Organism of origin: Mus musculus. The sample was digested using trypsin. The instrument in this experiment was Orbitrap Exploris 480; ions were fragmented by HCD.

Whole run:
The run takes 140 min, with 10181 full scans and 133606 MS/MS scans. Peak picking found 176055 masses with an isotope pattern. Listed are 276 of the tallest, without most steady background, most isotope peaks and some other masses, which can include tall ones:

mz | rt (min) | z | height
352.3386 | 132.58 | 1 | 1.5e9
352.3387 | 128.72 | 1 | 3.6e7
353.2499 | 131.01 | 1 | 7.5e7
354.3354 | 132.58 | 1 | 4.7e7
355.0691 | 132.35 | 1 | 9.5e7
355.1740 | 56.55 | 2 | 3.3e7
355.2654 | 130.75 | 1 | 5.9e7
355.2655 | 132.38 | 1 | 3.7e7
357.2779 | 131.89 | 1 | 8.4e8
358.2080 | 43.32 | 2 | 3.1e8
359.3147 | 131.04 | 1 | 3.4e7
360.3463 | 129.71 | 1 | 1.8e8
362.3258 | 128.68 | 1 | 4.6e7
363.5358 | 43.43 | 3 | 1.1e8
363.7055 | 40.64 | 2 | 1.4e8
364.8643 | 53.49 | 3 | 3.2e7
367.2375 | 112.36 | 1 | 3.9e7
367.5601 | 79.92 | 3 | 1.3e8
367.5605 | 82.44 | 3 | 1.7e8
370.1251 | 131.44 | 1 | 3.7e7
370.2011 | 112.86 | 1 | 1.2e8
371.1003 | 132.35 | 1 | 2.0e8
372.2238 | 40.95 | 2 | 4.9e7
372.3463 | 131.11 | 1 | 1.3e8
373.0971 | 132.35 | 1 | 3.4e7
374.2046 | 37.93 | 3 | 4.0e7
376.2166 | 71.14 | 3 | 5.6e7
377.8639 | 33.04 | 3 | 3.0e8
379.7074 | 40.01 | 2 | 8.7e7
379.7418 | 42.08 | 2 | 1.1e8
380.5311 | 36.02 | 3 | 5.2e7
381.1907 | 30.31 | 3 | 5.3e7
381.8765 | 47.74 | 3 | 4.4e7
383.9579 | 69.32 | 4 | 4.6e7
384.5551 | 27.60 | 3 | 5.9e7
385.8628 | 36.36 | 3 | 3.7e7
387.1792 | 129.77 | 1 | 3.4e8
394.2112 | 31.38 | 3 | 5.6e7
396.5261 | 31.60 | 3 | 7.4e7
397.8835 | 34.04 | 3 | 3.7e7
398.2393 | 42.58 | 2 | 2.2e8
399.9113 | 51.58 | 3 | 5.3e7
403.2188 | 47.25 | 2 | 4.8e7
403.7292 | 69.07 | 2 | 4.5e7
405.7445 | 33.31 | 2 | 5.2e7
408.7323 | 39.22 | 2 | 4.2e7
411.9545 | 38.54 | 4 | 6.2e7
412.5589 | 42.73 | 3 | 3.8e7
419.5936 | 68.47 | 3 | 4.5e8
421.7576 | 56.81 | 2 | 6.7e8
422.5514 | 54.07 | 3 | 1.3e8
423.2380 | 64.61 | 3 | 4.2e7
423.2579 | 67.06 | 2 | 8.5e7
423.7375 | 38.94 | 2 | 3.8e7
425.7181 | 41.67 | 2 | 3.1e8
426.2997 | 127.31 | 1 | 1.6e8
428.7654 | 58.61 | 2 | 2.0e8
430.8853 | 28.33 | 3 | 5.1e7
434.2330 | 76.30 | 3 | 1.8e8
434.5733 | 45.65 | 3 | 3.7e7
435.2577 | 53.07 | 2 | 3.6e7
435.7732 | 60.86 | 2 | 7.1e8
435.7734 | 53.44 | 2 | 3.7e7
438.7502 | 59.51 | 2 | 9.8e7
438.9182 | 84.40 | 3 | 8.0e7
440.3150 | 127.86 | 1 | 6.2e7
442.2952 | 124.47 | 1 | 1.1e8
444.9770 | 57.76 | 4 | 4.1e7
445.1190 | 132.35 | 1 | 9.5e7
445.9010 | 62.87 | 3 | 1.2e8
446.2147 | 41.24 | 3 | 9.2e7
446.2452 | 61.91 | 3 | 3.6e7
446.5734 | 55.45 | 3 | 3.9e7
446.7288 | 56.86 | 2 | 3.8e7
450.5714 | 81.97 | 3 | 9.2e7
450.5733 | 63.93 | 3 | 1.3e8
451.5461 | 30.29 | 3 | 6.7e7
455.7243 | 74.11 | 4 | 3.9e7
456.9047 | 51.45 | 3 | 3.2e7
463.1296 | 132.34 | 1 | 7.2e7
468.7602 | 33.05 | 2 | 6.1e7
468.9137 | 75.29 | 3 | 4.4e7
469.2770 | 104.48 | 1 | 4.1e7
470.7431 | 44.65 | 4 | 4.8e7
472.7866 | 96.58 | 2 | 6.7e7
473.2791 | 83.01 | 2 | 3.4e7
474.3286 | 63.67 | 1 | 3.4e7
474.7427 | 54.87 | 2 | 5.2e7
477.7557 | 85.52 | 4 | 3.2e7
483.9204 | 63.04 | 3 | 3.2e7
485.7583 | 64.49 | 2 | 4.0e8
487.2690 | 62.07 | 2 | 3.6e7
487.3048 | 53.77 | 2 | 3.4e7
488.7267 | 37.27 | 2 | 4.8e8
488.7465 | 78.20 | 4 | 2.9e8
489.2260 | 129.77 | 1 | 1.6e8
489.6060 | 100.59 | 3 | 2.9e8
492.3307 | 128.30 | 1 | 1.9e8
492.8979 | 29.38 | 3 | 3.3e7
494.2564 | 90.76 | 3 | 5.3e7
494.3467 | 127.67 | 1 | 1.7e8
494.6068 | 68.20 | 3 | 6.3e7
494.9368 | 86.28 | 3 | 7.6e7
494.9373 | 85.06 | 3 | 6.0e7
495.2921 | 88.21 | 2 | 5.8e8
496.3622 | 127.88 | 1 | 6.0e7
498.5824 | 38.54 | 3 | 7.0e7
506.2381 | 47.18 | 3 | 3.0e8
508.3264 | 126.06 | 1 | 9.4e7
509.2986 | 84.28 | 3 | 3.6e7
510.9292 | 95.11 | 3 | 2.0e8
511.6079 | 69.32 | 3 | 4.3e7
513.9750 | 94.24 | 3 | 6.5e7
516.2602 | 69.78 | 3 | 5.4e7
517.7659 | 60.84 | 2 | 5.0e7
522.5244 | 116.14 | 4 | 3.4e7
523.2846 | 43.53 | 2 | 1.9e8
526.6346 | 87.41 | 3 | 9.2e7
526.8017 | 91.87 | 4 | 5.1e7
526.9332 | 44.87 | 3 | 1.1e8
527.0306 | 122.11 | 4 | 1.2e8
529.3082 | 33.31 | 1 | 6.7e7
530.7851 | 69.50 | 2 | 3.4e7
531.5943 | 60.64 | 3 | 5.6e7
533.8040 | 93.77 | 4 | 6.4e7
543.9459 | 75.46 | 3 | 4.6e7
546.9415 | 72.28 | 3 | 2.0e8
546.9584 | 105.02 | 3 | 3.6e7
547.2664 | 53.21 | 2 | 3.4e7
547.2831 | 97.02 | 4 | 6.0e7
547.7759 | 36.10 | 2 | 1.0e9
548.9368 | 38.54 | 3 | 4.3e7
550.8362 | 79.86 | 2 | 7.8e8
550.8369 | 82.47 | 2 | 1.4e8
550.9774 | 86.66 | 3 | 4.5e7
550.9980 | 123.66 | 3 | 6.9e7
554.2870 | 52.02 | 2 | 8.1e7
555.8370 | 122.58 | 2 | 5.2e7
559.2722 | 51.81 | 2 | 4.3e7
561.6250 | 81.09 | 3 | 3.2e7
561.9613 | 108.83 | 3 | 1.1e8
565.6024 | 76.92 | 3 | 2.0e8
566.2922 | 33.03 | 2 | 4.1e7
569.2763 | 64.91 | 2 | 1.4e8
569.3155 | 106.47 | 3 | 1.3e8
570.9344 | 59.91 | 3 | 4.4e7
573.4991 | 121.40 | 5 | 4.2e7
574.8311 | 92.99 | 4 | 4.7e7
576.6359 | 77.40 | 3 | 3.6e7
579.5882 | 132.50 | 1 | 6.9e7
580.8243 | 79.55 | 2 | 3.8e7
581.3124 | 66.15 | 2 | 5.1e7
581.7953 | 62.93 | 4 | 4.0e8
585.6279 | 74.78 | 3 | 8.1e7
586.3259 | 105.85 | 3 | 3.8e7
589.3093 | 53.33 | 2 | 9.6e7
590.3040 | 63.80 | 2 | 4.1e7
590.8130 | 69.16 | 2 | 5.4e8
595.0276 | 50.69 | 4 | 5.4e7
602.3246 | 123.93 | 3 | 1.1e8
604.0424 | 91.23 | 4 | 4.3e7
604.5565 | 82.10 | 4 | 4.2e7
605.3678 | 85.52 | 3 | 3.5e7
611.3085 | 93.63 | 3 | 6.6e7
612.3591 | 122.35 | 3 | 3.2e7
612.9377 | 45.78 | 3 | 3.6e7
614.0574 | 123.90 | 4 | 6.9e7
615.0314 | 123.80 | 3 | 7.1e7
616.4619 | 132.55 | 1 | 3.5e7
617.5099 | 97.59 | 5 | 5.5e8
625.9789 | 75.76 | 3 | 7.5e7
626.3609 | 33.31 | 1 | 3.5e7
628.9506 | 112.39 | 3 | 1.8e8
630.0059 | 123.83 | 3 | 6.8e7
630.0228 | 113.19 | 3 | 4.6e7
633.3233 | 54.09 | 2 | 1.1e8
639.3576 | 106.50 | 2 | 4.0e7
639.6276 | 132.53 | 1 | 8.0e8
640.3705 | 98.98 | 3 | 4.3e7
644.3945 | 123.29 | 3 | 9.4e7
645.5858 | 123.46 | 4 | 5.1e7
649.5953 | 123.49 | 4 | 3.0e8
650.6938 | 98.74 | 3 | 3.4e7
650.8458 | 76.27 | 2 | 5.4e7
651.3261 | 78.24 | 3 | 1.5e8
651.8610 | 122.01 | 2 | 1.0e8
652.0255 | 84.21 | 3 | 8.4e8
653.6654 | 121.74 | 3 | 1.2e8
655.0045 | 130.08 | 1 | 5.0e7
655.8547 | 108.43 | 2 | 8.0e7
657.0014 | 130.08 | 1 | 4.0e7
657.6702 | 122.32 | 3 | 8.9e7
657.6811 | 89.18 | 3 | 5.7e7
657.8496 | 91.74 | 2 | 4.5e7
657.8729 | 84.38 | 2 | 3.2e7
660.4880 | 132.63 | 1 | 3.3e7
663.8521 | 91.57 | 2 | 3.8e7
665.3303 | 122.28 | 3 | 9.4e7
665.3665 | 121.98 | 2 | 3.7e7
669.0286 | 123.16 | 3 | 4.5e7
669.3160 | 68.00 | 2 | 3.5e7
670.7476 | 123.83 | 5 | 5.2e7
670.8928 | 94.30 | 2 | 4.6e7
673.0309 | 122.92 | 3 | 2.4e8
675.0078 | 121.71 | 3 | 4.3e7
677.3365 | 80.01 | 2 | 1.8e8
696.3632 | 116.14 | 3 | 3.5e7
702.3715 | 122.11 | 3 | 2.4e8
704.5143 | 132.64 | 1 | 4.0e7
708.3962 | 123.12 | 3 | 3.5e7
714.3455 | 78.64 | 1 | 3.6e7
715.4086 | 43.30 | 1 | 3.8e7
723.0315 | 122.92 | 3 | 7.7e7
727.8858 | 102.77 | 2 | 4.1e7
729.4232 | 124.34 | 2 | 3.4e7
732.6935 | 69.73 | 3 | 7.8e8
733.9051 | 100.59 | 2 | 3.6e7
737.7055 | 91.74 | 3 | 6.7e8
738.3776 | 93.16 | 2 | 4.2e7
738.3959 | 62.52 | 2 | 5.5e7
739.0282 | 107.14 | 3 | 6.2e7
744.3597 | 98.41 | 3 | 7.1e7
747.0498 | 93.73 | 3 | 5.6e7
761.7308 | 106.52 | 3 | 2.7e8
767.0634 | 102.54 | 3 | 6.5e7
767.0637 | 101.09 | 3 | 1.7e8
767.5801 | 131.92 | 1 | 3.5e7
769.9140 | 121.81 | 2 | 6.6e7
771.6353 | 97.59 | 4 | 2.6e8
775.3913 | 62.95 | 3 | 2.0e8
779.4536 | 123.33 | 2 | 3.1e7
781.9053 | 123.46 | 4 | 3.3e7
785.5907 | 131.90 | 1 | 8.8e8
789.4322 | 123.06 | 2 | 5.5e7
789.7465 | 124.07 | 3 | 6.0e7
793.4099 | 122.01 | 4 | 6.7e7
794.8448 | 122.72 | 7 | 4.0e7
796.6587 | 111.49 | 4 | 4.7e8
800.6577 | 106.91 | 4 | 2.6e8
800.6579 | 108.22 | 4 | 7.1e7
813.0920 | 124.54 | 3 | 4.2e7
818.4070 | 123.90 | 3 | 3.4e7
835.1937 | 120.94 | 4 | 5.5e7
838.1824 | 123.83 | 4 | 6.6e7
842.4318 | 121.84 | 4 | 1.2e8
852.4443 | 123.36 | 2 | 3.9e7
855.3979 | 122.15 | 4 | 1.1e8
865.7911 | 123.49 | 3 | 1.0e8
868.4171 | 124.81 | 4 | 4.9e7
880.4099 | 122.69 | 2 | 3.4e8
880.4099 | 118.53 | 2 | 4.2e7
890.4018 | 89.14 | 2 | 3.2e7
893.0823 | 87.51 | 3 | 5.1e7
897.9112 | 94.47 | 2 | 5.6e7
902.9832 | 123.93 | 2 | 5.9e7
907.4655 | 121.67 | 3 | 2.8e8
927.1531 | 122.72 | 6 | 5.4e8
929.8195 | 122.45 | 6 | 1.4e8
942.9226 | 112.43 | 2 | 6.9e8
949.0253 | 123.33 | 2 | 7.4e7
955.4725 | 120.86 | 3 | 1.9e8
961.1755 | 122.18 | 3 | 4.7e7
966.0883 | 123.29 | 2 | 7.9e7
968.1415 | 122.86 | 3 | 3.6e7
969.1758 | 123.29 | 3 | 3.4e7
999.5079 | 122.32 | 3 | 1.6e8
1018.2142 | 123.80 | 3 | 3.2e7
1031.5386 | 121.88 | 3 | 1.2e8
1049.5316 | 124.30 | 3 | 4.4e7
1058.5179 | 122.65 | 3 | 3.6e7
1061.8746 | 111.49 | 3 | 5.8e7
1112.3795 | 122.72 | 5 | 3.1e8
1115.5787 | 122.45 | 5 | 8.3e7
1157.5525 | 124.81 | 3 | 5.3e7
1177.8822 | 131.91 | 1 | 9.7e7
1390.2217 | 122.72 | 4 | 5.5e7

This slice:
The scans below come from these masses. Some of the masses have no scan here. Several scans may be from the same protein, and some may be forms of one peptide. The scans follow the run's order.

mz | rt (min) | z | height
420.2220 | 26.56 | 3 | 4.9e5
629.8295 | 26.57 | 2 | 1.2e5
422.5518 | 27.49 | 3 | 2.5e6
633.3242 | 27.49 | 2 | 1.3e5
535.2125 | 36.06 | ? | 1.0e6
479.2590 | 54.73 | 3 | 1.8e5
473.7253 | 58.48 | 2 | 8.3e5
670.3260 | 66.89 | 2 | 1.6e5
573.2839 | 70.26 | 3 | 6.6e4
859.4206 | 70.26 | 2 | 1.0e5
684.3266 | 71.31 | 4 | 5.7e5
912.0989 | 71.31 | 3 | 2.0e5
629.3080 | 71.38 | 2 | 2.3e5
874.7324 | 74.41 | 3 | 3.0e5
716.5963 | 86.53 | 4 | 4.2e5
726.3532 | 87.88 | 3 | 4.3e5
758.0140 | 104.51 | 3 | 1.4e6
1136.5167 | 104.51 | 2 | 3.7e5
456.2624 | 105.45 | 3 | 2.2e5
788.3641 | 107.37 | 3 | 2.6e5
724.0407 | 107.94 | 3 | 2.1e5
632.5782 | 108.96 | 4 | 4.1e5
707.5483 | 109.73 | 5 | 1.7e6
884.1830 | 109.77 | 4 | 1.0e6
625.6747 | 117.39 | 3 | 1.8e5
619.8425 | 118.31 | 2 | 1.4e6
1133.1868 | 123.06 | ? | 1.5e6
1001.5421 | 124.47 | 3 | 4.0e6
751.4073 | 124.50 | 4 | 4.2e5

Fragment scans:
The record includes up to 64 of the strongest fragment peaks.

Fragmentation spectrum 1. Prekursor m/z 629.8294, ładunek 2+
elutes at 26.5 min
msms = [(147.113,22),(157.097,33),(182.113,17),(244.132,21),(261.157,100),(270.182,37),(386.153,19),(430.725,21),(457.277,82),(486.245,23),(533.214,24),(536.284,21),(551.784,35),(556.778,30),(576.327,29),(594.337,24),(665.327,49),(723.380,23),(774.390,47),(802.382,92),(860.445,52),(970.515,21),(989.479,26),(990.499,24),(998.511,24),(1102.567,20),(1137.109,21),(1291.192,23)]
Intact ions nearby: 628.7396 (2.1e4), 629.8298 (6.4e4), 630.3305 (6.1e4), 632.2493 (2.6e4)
Best hit: GVIEHEHPVNK (prob. 0.99)
Peak identities:
| m/z | ion |
|---|---|
| 147.113 | y(1) |
| 157.097 | b(2) |
| 244.132 | y(2)-NH3 |
| 261.157 | y(2) |
| 270.182 | b(3) |
| 430.725 | y(7)++ |
| 457.277 | y(4) |
| 486.245 | y(8)-H2O++ |
| 533.214 | int(EHEH) |
| 536.284 | b(5) |
| 551.784 | y(9)++ |
| 556.778 | b(10)++ |
| 594.337 | y(5) |
| 665.327 | b(6) |
| 723.380 | y(6) |
| 774.390 | a(7) |
| 802.382 | b(7) |
| 860.445 | y(7) |
| 970.515 | a(9) |
| 989.479 | y(8) |
| 998.511 | b(9) |
| 1102.567 | y(9) |

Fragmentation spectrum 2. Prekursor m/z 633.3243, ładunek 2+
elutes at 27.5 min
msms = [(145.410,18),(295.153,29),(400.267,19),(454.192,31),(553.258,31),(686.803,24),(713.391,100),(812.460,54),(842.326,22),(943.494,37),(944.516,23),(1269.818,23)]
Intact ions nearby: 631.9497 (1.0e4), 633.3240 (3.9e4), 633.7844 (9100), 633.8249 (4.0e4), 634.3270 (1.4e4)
Best hit: GAGHMVPTDKPR (prob. 0.90)
Peak identities:
| m/z | ion |
|---|---|
| 400.267 | y(3) |
| 454.192 | b(5) |
| 553.258 | b(6) |
| 713.391 | y(6) |
| 812.460 | y(7) |
| 943.494 | y(8) |

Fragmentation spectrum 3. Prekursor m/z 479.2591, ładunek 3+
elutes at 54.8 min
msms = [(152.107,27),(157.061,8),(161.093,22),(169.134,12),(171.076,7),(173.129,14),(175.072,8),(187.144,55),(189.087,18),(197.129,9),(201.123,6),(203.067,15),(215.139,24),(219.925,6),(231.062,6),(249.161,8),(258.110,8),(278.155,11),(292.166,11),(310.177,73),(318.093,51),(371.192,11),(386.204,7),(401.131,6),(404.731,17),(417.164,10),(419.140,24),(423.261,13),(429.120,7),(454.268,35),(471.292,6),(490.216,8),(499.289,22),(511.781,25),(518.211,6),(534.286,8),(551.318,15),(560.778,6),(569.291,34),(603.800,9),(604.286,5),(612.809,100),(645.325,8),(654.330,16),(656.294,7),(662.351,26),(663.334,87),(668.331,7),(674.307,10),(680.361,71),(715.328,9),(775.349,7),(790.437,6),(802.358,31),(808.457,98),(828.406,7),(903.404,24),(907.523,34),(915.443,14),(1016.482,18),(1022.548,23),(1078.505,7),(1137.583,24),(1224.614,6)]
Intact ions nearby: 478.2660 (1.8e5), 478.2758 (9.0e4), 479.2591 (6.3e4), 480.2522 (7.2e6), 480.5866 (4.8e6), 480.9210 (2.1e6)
Best hit: no peptide assigned

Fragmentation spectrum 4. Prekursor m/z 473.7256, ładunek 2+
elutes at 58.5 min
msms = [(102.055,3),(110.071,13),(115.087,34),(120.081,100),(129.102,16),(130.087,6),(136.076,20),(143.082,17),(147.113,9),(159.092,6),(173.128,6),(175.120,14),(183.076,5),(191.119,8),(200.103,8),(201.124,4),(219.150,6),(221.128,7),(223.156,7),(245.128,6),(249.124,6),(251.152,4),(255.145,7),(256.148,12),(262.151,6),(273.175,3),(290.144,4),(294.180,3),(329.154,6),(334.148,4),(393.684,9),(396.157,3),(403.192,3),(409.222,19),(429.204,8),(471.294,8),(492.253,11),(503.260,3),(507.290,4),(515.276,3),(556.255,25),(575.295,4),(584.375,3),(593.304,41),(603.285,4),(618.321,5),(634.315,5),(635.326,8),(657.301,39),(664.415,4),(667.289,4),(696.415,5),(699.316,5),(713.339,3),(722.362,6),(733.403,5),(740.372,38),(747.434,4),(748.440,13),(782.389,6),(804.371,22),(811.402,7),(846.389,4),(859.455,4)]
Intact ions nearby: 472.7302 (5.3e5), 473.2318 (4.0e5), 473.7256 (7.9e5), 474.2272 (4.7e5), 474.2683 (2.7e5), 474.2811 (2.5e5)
Best hit: AAFTM(ox)FSR (prob. 0.99)
Peak identities:
| m/z | ion |
|---|---|
| 115.087 | a(2) |
| 120.081 | immonium F |
| 143.082 | b(2) |
| 175.120 | y(1) |
| 221.128 | int(FT-CO) |
| 245.128 | y(2)-NH3 |
| 249.124 | int(FT) |
| 262.151 | y(2) |
| 329.154 | y(5)++ |
| 393.684 | y(6)-H2O++ |
| 396.157 | int(FTM(ox)) |
| 409.222 | y(3) |
| 429.204 | y(7)-H2O++ |
| 492.253 | y(4)-CH4SO |
| 556.255 | y(4) |
| 593.304 | y(5)-CH4SO |
| 657.301 | y(5) |
| 667.289 | b(6)-H2O |
| 740.372 | y(6)-CH4SO |
| 804.371 | y(6) |

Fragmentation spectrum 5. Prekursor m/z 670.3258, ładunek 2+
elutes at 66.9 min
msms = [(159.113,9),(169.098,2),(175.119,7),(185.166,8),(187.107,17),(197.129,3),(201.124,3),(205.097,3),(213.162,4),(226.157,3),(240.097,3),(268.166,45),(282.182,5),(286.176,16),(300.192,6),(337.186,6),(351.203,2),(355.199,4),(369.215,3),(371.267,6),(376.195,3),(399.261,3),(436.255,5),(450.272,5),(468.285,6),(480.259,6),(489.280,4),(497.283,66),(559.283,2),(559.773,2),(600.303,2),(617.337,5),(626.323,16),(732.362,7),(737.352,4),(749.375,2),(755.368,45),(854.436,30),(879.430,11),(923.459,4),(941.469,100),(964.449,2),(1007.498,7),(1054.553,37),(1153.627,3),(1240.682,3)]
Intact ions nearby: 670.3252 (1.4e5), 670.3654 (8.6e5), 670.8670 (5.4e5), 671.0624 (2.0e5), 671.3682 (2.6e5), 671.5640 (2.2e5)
Best hit: FGQQFDQLSNR (prob. 0.90)
Peak identities:
| m/z | ion |
|---|---|
| 175.119 | y(1) |
| 205.097 | b(2) |
| 376.195 | y(3) |
| 489.280 | y(4) |
| 559.283 | y(9)-H2O++ |
| 559.773 | y(9)-NH3++ |
| 600.303 | y(5)-NH3 |
| 617.337 | y(5) |
| 732.362 | y(6) |
| 879.430 | y(7) |
| 964.449 | b(8) |
| 1007.498 | y(8) |

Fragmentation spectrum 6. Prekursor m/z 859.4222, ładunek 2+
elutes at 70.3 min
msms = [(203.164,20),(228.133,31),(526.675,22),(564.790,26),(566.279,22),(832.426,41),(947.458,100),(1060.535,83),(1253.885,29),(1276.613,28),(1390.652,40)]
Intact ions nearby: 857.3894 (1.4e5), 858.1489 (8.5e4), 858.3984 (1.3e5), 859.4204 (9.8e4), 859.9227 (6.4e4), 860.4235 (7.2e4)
Best hit: VDLNSEIDTNQNSLR (prob. 0.90)
Peak identities:
| m/z | ion |
|---|---|
| 228.133 | int(LN) |
| 832.426 | y(7) |
| 947.458 | y(8) |
| 1060.535 | y(9) |
| 1276.613 | y(11) |
| 1390.652 | y(12) |

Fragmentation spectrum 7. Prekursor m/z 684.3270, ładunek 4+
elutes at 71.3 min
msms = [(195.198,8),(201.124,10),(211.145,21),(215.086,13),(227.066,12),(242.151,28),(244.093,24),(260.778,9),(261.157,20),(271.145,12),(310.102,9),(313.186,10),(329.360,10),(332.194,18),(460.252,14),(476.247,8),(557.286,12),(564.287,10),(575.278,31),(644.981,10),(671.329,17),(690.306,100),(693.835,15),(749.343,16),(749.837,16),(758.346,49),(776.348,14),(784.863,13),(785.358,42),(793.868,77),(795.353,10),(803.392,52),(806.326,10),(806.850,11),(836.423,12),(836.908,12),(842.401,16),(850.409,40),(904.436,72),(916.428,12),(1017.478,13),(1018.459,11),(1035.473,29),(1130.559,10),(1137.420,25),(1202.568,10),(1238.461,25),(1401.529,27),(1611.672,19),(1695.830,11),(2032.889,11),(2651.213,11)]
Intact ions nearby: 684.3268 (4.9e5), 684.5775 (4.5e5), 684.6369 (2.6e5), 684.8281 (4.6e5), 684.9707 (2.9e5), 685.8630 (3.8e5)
Best hit: KVEEANKAEENGSEALMTLDDQANK (prob. 0.99)
Peak identities:
| m/z | ion |
|---|---|
| 211.145 | b(2)-NH3 |
| 244.093 | int(EN) |
| 261.157 | y(2) |
| 332.194 | y(3) |
| 460.252 | y(4) |
| 557.286 | b(5) |
| 575.278 | y(5) |
| 671.329 | b(6) |
| 690.306 | y(6) |
| 693.835 | b(13)++ |
| 749.343 | b(14)-H2O++ |
| 749.837 | b(14)-NH3++ |
| 758.346 | b(14)++ |
| 784.863 | b(15)-H2O++ |
| 785.358 | b(15)-NH3++ |
| 793.868 | b(15)++ |
| 795.353 | y(15)-NH3++ |
| 803.392 | y(7) |
| 850.409 | b(16)++ |
| 904.436 | y(8) |
| 1017.478 | y(9)-H2O |
| 1018.459 | y(9)-NH3 |
| 1035.473 | y(9) |
| 1130.559 | y(10)-H2O |
| 1202.568 | y(11)-NH3 |

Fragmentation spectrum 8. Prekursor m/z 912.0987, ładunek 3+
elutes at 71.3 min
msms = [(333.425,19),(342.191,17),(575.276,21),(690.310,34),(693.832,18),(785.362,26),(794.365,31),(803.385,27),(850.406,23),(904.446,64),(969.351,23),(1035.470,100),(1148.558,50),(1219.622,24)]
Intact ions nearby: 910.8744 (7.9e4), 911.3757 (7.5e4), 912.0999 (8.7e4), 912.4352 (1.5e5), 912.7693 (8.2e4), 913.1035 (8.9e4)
Same neutral mass as scan 7, at another charge and at about the same time. Shared peaks include scan 7's b(13)++, b(16)++, y(5), y(6), y(7), y(8) and y(9).
Best hit: KVEEANKAEENGSEALMTLDDQANK (prob. 0.90)
Peak identities:
| m/z | ion |
|---|---|
| 575.276 | y(5) |
| 690.310 | y(6) |
| 693.832 | b(13)++ |
| 785.362 | b(15)-NH3++ |
| 803.385 | y(7) |
| 850.406 | b(16)++ |
| 904.446 | y(8) |
| 1035.470 | y(9) |
| 1148.558 | y(10) |
| 1219.622 | y(11) |

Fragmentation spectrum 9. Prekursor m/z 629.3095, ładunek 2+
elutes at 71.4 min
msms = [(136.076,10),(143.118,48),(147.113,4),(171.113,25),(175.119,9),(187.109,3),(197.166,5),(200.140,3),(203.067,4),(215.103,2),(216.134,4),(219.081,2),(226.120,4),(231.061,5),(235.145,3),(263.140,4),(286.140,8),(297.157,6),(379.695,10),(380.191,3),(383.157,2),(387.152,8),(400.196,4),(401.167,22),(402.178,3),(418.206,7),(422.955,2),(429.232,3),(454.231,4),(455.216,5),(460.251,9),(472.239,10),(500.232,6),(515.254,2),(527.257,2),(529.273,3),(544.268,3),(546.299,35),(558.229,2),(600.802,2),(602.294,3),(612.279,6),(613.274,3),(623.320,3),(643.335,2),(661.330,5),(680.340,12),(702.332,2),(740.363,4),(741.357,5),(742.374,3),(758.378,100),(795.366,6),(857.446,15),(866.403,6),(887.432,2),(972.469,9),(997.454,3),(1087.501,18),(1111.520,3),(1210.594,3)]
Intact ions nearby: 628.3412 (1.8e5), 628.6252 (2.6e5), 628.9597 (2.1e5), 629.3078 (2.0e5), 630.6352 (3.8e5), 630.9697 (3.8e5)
Best hit: GIDDVPDARGDK (prob. 0.99)
Peak identities:
| m/z | ion |
|---|---|
| 143.118 | a(2) |
| 147.113 | y(1) |
| 171.113 | b(2) |
| 187.109 | int(DV-CO) |
| 203.067 | int(DD-CO) |
| 215.103 | int(DV) |
| 231.061 | int(DD) |
| 286.140 | b(3) |
| 379.695 | y(7)++ |
| 383.157 | b(4)-H2O |
| 400.196 | int(DARG) |
| 401.167 | b(4) |
| 429.232 | y(8)++ |
| 472.239 | a(5) |
| 500.232 | b(5) |
| 529.273 | y(5)-NH3 |
| 546.299 | y(5) |
| 600.802 | y(11)++ |
| 612.279 | int(PDARGD) |
| 661.330 | y(6) |
| 740.363 | y(7)-H2O |
| 741.357 | y(7)-NH3 |
| 758.378 | y(7) |
| 857.446 | y(8) |
| 972.469 | y(9) |
| 1087.501 | y(10) |
| 1111.520 | b(11) |

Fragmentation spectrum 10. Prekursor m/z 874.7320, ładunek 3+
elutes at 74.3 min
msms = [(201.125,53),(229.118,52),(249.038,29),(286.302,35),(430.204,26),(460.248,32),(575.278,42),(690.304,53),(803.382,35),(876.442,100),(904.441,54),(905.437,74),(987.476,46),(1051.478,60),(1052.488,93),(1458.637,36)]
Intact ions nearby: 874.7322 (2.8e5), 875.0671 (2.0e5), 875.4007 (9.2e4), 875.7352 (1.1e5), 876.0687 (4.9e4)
Relative to scan 8, the neutral mass is about 112.10 Da lighter. Recurring here: scan 8's y(5), y(6), y(7) and y(8).
Best hit: VEEANKAEENGSEALM(ox)TLDDQANK (prob. 0.90)
Peak identities:
| m/z | ion |
|---|---|
| 201.125 | a(2) |
| 229.118 | b(2) |
| 460.248 | y(4) |
| 575.278 | y(5) |
| 690.304 | y(6) |
| 803.382 | y(7) |
| 904.441 | y(8) |
| 987.476 | y(9)-CH4SO |
| 1051.478 | y(9) |
| 1458.637 | b(14) |

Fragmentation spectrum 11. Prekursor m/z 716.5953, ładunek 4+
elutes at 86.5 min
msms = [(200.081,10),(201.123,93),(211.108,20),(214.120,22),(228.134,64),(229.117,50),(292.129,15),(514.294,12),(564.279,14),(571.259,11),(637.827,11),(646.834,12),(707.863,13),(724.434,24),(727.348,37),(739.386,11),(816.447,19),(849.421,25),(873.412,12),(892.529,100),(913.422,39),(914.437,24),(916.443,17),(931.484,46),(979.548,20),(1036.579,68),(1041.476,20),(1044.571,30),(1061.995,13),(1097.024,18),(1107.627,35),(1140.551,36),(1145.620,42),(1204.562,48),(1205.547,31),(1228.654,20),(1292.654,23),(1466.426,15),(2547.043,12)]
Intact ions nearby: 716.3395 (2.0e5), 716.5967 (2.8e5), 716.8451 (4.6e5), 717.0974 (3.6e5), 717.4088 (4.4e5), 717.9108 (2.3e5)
Against scan 10, this peptide measures about 241.18 Da heavier. Shared peaks include that scan's b(2). Moved by the same mass: that scan's y(6) to 931.484 (y(8) here), y(7) to 1044.571 (y(9) here), y(8) to 1145.620 (y(10) here), y(9) to 1292.654 (y(11) here).
Best hit: VEEANKAEENGSEALM(ox)TLDDQANKLK (prob. 0.90)
Peak identities:
| m/z | ion |
|---|---|
| 201.123 | a(2) |
| 211.108 | b(2)-H2O |
| 229.117 | b(2) |
| 637.827 | y(11)-H2O++ |
| 646.834 | y(11)++ |
| 931.484 | y(8) |
| 1044.571 | y(9) |
| 1097.024 | y(20)++ |
| 1145.620 | y(10) |
| 1228.654 | y(11)-CH4SO |
| 1292.654 | y(11) |

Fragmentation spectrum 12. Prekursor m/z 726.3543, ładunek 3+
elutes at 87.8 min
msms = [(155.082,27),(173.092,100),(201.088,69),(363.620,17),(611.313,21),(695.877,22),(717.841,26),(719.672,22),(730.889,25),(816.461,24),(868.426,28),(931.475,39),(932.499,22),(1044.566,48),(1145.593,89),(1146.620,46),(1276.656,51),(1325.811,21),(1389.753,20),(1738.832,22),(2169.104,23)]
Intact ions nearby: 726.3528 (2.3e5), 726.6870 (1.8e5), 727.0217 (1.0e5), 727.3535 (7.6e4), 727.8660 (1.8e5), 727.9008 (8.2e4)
Best hit: AEENGSEALMTLDDQANKLK (prob. 0.90)
Peak identities:
| m/z | ion |
|---|---|
| 173.092 | a(2) |
| 201.088 | b(2) |
| 730.889 | y(13)++ |
| 816.461 | y(7) |
| 931.475 | y(8) |
| 1044.566 | y(9) |
| 1276.656 | y(11) |
| 1389.753 | y(12) |

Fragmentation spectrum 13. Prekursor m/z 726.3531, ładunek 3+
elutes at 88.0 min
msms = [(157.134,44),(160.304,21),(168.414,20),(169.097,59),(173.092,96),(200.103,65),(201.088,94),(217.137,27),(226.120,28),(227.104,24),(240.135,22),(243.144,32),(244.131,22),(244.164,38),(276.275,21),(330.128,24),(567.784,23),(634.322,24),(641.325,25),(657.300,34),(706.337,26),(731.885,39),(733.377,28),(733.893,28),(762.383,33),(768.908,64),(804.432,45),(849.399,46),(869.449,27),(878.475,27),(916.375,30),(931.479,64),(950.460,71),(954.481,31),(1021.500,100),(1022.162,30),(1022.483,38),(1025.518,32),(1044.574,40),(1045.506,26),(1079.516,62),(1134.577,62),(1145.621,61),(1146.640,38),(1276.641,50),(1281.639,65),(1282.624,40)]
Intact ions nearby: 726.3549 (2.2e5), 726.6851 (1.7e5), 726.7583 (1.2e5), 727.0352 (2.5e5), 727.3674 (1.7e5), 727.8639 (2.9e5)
Same precursor as scan 12 and at about the same time. Recurring here: scan 12's b(2), y(8), y(9) and y(11).
Best hit: AEENGSEALMTLDDQANKLK (prob. 0.90)
Peak identities:
| m/z | ion |
|---|---|
| 173.092 | a(2) |
| 201.088 | b(2) |
| 330.128 | b(3) |
| 931.479 | y(8) |
| 1044.574 | y(9) |
| 1145.621 | y(10) |
| 1276.641 | y(11) |

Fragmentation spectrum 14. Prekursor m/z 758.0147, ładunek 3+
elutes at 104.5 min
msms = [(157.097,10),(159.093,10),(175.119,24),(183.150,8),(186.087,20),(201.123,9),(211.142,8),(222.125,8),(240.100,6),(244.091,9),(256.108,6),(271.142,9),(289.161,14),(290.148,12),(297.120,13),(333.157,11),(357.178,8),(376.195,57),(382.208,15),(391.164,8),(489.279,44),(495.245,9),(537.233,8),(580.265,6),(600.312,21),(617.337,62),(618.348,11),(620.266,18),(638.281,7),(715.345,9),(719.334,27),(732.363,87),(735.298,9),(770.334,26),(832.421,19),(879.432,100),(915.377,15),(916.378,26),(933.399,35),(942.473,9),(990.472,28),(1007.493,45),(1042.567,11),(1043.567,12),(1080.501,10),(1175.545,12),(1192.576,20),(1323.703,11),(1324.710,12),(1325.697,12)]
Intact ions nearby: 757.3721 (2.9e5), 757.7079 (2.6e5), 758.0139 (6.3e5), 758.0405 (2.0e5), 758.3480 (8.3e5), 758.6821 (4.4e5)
Relative to scan 5, this peptide measures about 932.39 Da heavier. Shared peaks include scan 5's y(1), y(3), y(4), y(5), y(6), y(7) and y(8).
Best hit: GPLNGDTDYFGQQFDQLSNR (prob. 0.99)
Peak identities:
| m/z | ion |
|---|---|
| 175.119 | y(1) |
| 183.150 | int(PL-CO) |
| 186.087 | int(GQ) |
| 201.123 | int(LS) |
| 211.142 | int(PL) |
| 244.091 | int(DQ) |
| 289.161 | y(2) |
| 333.157 | int(FGQ) |
| 357.178 | int(DQL) |
| 376.195 | y(3) |
| 382.208 | b(4) |
| 391.164 | int(QFD) |
| 489.279 | y(4) |
| 495.245 | y(8)-H2O++ |
| 537.233 | b(6)-NH3 |
| 600.312 | y(5)-NH3 |
| 617.337 | y(5) |
| 638.281 | b(7)-NH3 |
| 715.345 | y(6)-NH3 |
| 732.363 | y(6) |
| 770.334 | b(8) |
| 879.432 | y(7) |
| 916.378 | b(9)-NH3 |
| 933.399 | b(9) |
| 990.472 | y(8)-NH3 |
| 1007.493 | y(8) |
| 1175.545 | y(10)-NH3 |
| 1192.576 | y(10) |
Likely co-fragmented peptide: GVNWAAFHPTM(ox)PLIVSGADDR, 3+, precursor 757.37. Ions: b(2) 157.097, b(3) 271.142, y(2) 290.148, y(6) 620.266, y(7) 719.334, y(8) 832.421

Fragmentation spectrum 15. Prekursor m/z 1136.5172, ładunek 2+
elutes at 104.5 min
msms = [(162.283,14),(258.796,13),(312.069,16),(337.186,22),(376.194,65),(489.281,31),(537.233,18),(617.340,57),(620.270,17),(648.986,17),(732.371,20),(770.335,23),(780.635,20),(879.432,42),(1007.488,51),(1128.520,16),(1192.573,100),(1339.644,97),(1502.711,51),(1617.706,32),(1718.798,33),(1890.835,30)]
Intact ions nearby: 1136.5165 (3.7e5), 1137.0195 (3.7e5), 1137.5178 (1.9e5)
The same neutral mass as scan 14, in a different charge state and at about the same time. The peaks in common include that scan's b(8), y(3), y(4), y(5), y(6), y(7), y(8) and y(10).
Best hit: GPLNGDTDYFGQQFDQLSNR (prob. 0.99)
Peak identities:
| m/z | ion |
|---|---|
| 376.194 | y(3) |
| 489.281 | y(4) |
| 537.233 | b(6)-NH3 |
| 617.340 | y(5) |
| 732.371 | y(6) |
| 770.335 | b(8) |
| 879.432 | y(7) |
| 1007.488 | y(8) |
| 1192.573 | y(10) |
| 1339.644 | y(11) |
| 1502.711 | y(12) |
| 1718.798 | y(14) |
| 1890.835 | y(16) |

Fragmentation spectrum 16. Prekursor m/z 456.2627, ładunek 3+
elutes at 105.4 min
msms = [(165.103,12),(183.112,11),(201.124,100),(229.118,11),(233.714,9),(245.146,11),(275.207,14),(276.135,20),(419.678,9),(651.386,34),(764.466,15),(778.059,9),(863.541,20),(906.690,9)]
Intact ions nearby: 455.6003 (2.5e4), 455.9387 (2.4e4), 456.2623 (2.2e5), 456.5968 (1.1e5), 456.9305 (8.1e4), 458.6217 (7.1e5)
Best hit: DLFQVIYNVKK (prob. 0.99)
Peak identities:
| m/z | ion |
|---|---|
| 201.124 | a(2) |
| 229.118 | b(2) |
| 275.207 | y(2) |
| 276.135 | int(FQ) |
| 651.386 | y(5) |
| 764.466 | y(6) |
| 863.541 | y(7) |

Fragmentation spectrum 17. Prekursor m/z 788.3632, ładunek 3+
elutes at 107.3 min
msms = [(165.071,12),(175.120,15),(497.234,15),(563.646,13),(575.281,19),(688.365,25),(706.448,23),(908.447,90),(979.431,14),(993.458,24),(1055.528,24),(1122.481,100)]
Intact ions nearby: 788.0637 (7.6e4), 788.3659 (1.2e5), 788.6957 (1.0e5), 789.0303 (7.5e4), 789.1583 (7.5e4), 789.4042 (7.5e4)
Best hit: QFRDPEYGEWFGYLNQEGK (prob. 0.90)
Peak identities:
| m/z | ion |
|---|---|
| 497.234 | b(8)++ |
| 575.281 | y(5) |
| 688.365 | y(6) |
| 908.447 | y(8) |
| 993.458 | b(8) |
| 1055.528 | y(9) |
| 1122.481 | b(9) |

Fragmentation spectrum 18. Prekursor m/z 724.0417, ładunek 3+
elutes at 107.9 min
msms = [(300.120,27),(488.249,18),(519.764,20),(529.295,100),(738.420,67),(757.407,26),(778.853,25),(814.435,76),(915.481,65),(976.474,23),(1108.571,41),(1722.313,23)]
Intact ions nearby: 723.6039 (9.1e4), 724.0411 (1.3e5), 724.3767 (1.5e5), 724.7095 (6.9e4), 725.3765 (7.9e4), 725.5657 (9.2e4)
Best hit: NGPLKDIPSDAFTGLDPLGDK (prob. 0.90)
Peak identities:
| m/z | ion |
|---|---|
| 300.120 | int(PSD) |
| 529.295 | y(5) |
| 738.420 | b(7) |
| 757.407 | y(7) |
| 814.435 | y(8) |
| 915.481 | y(9) |
| 1108.571 | b(11) |

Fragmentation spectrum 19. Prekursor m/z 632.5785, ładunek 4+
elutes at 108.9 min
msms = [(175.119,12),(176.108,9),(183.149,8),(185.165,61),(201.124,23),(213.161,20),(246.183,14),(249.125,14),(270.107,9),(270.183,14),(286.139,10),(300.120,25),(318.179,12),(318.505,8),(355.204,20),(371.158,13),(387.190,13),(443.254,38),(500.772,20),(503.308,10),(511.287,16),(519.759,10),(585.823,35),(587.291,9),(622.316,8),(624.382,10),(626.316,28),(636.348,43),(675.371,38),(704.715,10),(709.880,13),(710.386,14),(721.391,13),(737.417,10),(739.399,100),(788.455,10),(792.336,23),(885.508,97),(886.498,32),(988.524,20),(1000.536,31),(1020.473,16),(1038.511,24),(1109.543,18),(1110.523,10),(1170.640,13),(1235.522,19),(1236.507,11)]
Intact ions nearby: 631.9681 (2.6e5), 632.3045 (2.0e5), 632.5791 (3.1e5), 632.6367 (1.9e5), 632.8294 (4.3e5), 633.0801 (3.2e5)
Best hit: N(deam)GPLKDIPSDAFTGLDPLGDKEVK (prob. 0.95)
Peak identities:
| m/z | ion |
|---|---|
| 246.183 | y(2) |
| 249.125 | int(FT) |
| 270.107 | b(3) |
| 286.139 | int(GLD) |
| 300.120 | int(PSD) |
| 371.158 | int(PSDA) |
| 387.190 | int(TGLD) |
| 443.254 | y(8)++ |
| 500.772 | y(9)++ |
| 511.287 | b(5) |
| 519.759 | b(10)++ |
| 585.823 | y(11)++ |
| 626.316 | b(6) |
| 636.348 | y(12)++ |
| 675.371 | y(6) |
| 709.880 | y(13)++ |
| 710.386 | y(13)++ iso1 |
| 721.391 | b(7)-H2O |
| 739.399 | b(7) |
| 788.455 | y(7) |
| 885.508 | y(8) |
| 1000.536 | y(9) |
| 1038.511 | b(10) |
| 1109.543 | b(11) |
| 1170.640 | y(11) |

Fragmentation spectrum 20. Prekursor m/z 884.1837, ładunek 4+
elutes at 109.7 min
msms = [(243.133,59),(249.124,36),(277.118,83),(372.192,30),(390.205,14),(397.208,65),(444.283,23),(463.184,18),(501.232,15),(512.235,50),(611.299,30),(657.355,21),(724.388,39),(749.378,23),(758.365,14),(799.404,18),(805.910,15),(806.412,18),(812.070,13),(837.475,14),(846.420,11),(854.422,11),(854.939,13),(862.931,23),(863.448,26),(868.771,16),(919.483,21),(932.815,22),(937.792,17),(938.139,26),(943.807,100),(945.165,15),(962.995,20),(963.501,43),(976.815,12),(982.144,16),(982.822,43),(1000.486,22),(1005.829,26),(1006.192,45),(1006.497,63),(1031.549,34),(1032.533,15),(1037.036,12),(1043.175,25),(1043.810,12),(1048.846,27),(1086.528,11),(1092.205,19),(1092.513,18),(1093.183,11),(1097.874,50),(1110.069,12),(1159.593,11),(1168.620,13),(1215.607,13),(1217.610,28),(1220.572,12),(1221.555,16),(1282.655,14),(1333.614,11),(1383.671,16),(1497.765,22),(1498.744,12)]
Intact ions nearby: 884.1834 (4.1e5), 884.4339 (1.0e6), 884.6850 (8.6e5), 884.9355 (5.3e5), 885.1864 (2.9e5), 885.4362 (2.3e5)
Best hit: ELFEADPERFNNFSLNLNTNHGHILVDYSK (prob. 0.99)
Peak identities:
| m/z | ion |
|---|---|
| 243.133 | b(2) |
| 249.124 | int(FE-CO) |
| 277.118 | int(FE) |
| 372.192 | b(3)-H2O |
| 390.205 | b(3) |
| 397.208 | y(3) |
| 463.184 | int(FEAD) |
| 501.232 | b(4)-H2O |
| 512.235 | y(4) |
| 611.299 | y(5) |
| 724.388 | y(6) |
| 749.378 | y(13)++ |
| 805.910 | y(14)++ |
| 806.412 | y(14)++ iso1 |
| 837.475 | y(7) |
| 854.422 | y(15)-NH3++ |
| 862.931 | y(15)++ |
| 919.483 | y(16)++ |
| 943.807 | y(24)+++ |
| 962.995 | y(17)++ |
| 963.501 | y(17)++ iso1 |
| 982.144 | y(25)+++ |
| 1005.829 | y(26)+++ |
| 1031.549 | y(9) |
| 1048.846 | y(27)+++ |
| 1097.874 | y(28)+++ |
| 1168.620 | y(10) |
| 1215.607 | y(21)-NH3++ |
| 1282.655 | y(11) |
| 1497.765 | y(13) |

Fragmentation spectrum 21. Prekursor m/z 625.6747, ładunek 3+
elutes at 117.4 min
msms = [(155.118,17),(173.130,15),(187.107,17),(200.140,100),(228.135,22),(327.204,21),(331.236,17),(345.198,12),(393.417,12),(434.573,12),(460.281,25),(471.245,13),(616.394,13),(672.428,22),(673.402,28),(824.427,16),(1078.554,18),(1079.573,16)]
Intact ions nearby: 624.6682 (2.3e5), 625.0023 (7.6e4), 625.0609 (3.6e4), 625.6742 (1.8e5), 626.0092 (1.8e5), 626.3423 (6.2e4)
Best hit: NLVNKEVM(ox)QMLVELAK (prob. 0.50); else NLVNKEVMQM(ox)LVELAK (prob. 0.35)
The fragments leave the site open.
Peak identities (first sequence):
| m/z | ion |
|---|---|
| 200.140 | a(2) |
| 228.135 | b(2) |
| 327.204 | b(3) |
| 331.236 | y(3) |
| 460.281 | y(4) |
| 672.428 | y(6) |
| 1078.554 | y(9) |

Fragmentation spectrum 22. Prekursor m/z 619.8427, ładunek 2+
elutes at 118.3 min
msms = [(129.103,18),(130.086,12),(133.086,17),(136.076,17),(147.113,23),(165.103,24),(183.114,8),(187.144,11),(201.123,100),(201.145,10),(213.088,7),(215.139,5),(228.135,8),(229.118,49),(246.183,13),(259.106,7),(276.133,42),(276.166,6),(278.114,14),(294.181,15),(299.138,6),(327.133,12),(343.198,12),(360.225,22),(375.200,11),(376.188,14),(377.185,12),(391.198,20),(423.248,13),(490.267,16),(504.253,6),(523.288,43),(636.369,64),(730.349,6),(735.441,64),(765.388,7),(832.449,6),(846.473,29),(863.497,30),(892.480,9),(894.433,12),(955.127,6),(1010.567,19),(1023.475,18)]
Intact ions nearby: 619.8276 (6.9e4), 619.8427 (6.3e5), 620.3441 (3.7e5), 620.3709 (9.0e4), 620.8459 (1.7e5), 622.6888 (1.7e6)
Compared with scan 16, this peptide measures about 128.10 Da lighter. The peaks in common include that scan's b(2). Moved by the same mass: that scan's y(2) to 147.113 (y(1) here), y(5) to 523.288 (y(4) here), y(6) to 636.369 (y(5) here), y(7) to 735.441 (y(6) here).
Best hit: DLFQVIYNVK (prob. 0.99)
Peak identities:
| m/z | ion |
|---|---|
| 129.103 | y(1)-H2O |
| 130.086 | y(1)-NH3 |
| 136.076 | immonium Y |
| 147.113 | y(1) |
| 201.123 | a(2) |
| 228.135 | int(QV) |
| 229.118 | b(2) |
| 246.183 | y(2) |
| 276.133 | int(FQ) |
| 278.114 | int(YN) |
| 343.198 | y(3)-NH3 |
| 360.225 | y(3) |
| 375.200 | int(FQV) |
| 376.188 | b(3) |
| 377.185 | int(YNV) |
| 391.198 | int(IYN) |
| 490.267 | int(VIYN) |
| 504.253 | b(4) |
| 523.288 | y(4) |
| 636.369 | y(5) |
| 735.441 | y(6) |
| 846.473 | y(7)-NH3 |
| 863.497 | y(7) |
| 1010.567 | y(8) |

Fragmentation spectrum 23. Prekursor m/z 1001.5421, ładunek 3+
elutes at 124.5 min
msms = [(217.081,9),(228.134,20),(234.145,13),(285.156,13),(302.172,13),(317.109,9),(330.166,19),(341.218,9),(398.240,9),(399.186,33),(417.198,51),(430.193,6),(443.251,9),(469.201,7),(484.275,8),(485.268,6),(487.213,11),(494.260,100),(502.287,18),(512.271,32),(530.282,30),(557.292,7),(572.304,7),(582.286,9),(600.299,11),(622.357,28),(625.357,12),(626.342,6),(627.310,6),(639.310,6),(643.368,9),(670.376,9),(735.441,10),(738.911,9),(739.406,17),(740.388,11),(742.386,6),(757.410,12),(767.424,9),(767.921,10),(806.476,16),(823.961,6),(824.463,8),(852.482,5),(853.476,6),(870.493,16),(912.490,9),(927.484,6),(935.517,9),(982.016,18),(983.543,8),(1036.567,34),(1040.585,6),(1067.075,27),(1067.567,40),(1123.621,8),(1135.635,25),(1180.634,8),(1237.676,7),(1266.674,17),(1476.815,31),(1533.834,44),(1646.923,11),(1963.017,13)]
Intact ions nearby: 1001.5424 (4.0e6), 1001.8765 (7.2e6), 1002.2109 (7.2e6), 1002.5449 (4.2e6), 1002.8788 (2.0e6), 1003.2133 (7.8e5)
Best hit: SITDIINIGIGGSDLGPLMVTEALKPYSK (prob. 0.99)
Peak identities:
| m/z | ion |
|---|---|
| 217.081 | int(TD) |
| 228.134 | int(IN) |
| 234.145 | y(2) |
| 285.156 | int(NIG) |
| 302.172 | b(3) |
| 317.109 | int(GGSD) |
| 330.166 | int(ITD) |
| 341.218 | int(IIN) |
| 398.240 | int(INIG) |
| 399.186 | b(4)-H2O |
| 417.198 | b(4) |
| 443.251 | int(ITDI) |
| 494.260 | y(4) |
| 502.287 | a(5) |
| 512.271 | b(5)-H2O |
| 530.282 | b(5) |
| 622.357 | y(5) |
| 625.357 | b(6)-H2O |
| 643.368 | b(6) |
| 735.441 | y(6) |
| 738.911 | y(13)++ |
| 739.406 | b(7)-H2O |
| 740.388 | b(7)-NH3 |
| 757.410 | b(7) |
| 767.424 | y(14)++ |
| 767.921 | y(14)++ iso1 |
| 806.476 | y(7) |
| 823.961 | y(15)++ |
| 824.463 | y(15)++ iso1 |
| 852.482 | b(8)-H2O |
| 853.476 | b(8)-NH3 |
| 870.493 | b(8) |
| 935.517 | y(8) |
| 982.016 | y(19)++ |
| 1036.567 | y(9) |
| 1067.075 | y(21)++ |
| 1067.567 | y(21)++ iso1 |
| 1123.621 | y(22)++ |
| 1135.635 | y(10) |
| 1180.634 | y(23)++ |
| 1266.674 | y(11) |
| 1476.815 | y(13) |
| 1533.834 | y(14) |
| 1646.923 | y(15) |
| 1963.017 | y(19) |

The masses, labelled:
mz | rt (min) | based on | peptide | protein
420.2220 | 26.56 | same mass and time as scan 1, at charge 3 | GVIEHEHPVNK | Dab2
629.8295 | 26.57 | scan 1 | GVIEHEHPVNK | Dab2
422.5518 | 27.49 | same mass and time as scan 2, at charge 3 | GAGHMVPTDKPR | Ctsa
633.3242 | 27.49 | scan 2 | GAGHMVPTDKPR | Ctsa
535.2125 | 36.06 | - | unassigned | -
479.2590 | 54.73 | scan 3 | unassigned | -
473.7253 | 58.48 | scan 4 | AAFTM(ox)FSR | Ctsa
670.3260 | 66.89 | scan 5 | FGQQFDQLSNR | Dab2
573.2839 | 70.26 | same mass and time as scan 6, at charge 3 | VDLNSEIDTNQNSLR | Dab2
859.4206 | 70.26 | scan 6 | VDLNSEIDTNQNSLR | Dab2
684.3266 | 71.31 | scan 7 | KVEEANKAEENGSEALMTLDDQANK | Dab2
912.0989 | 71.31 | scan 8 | KVEEANKAEENGSEALMTLDDQANK | Dab2
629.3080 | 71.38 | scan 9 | GIDDVPDARGDK | Dab2
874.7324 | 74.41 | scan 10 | VEEANKAEENGSEALM(ox)TLDDQANK | Dab2
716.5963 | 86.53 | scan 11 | VEEANKAEENGSEALM(ox)TLDDQANKLK | Dab2
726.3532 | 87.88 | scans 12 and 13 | AEENGSEALMTLDDQANKLK | Dab2
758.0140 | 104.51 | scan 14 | GPLNGDTDYFGQQFDQLSNR | Dab2
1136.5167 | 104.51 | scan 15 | GPLNGDTDYFGQQFDQLSNR | Dab2
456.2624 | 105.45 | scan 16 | DLFQVIYNVKK | Dab2
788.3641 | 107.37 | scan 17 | QFRDPEYGEWFGYLNQEGK | Renbp
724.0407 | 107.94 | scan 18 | NGPLKDIPSDAFTGLDPLGDK | Dab2
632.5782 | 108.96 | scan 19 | N(deam)GPLKDIPSDAFTGLDPLGDKEVK | Dab2
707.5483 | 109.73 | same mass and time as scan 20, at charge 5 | ELFEADPERFNNFSLNLNTNHGHILVDYSK | Gpi
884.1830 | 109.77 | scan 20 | ELFEADPERFNNFSLNLNTNHGHILVDYSK | Gpi
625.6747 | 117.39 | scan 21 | NLVNKEVM(ox)QMLVELAK (site uncertain) | Gpi
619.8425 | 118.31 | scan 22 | DLFQVIYNVK | Dab2
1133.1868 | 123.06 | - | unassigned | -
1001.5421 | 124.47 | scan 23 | SITDIINIGIGGSDLGPLMVTEALKPYSK | Gpi
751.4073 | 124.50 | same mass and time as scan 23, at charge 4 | SITDIINIGIGGSDLGPLMVTEALKPYSK | Gpi

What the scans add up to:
- Scans 1, 5, 6, 7, 8, 9, 10, 11, 12, 13, 14, 15, 16, 18, 19 and 22: 13 peptides of Disabled homolog 2 (Dab2, P98078). These scans cover residues 56-67, 110-120, 164-174, 181-207, 237-251, 334-353 and 624-647 of its 766 residues.
- Scans 2 and 4: 2 peptides of Lysosomal protective protein (Ctsa, P16675). These scans cover residues 448-467 of its 474 residues.
- Scans 20, 21 and 23: 3 peptides of Glucose-6-phosphate isomerase (Gpi, P06745). These scans cover residues 28-73 and 148-176 of its 558 residues.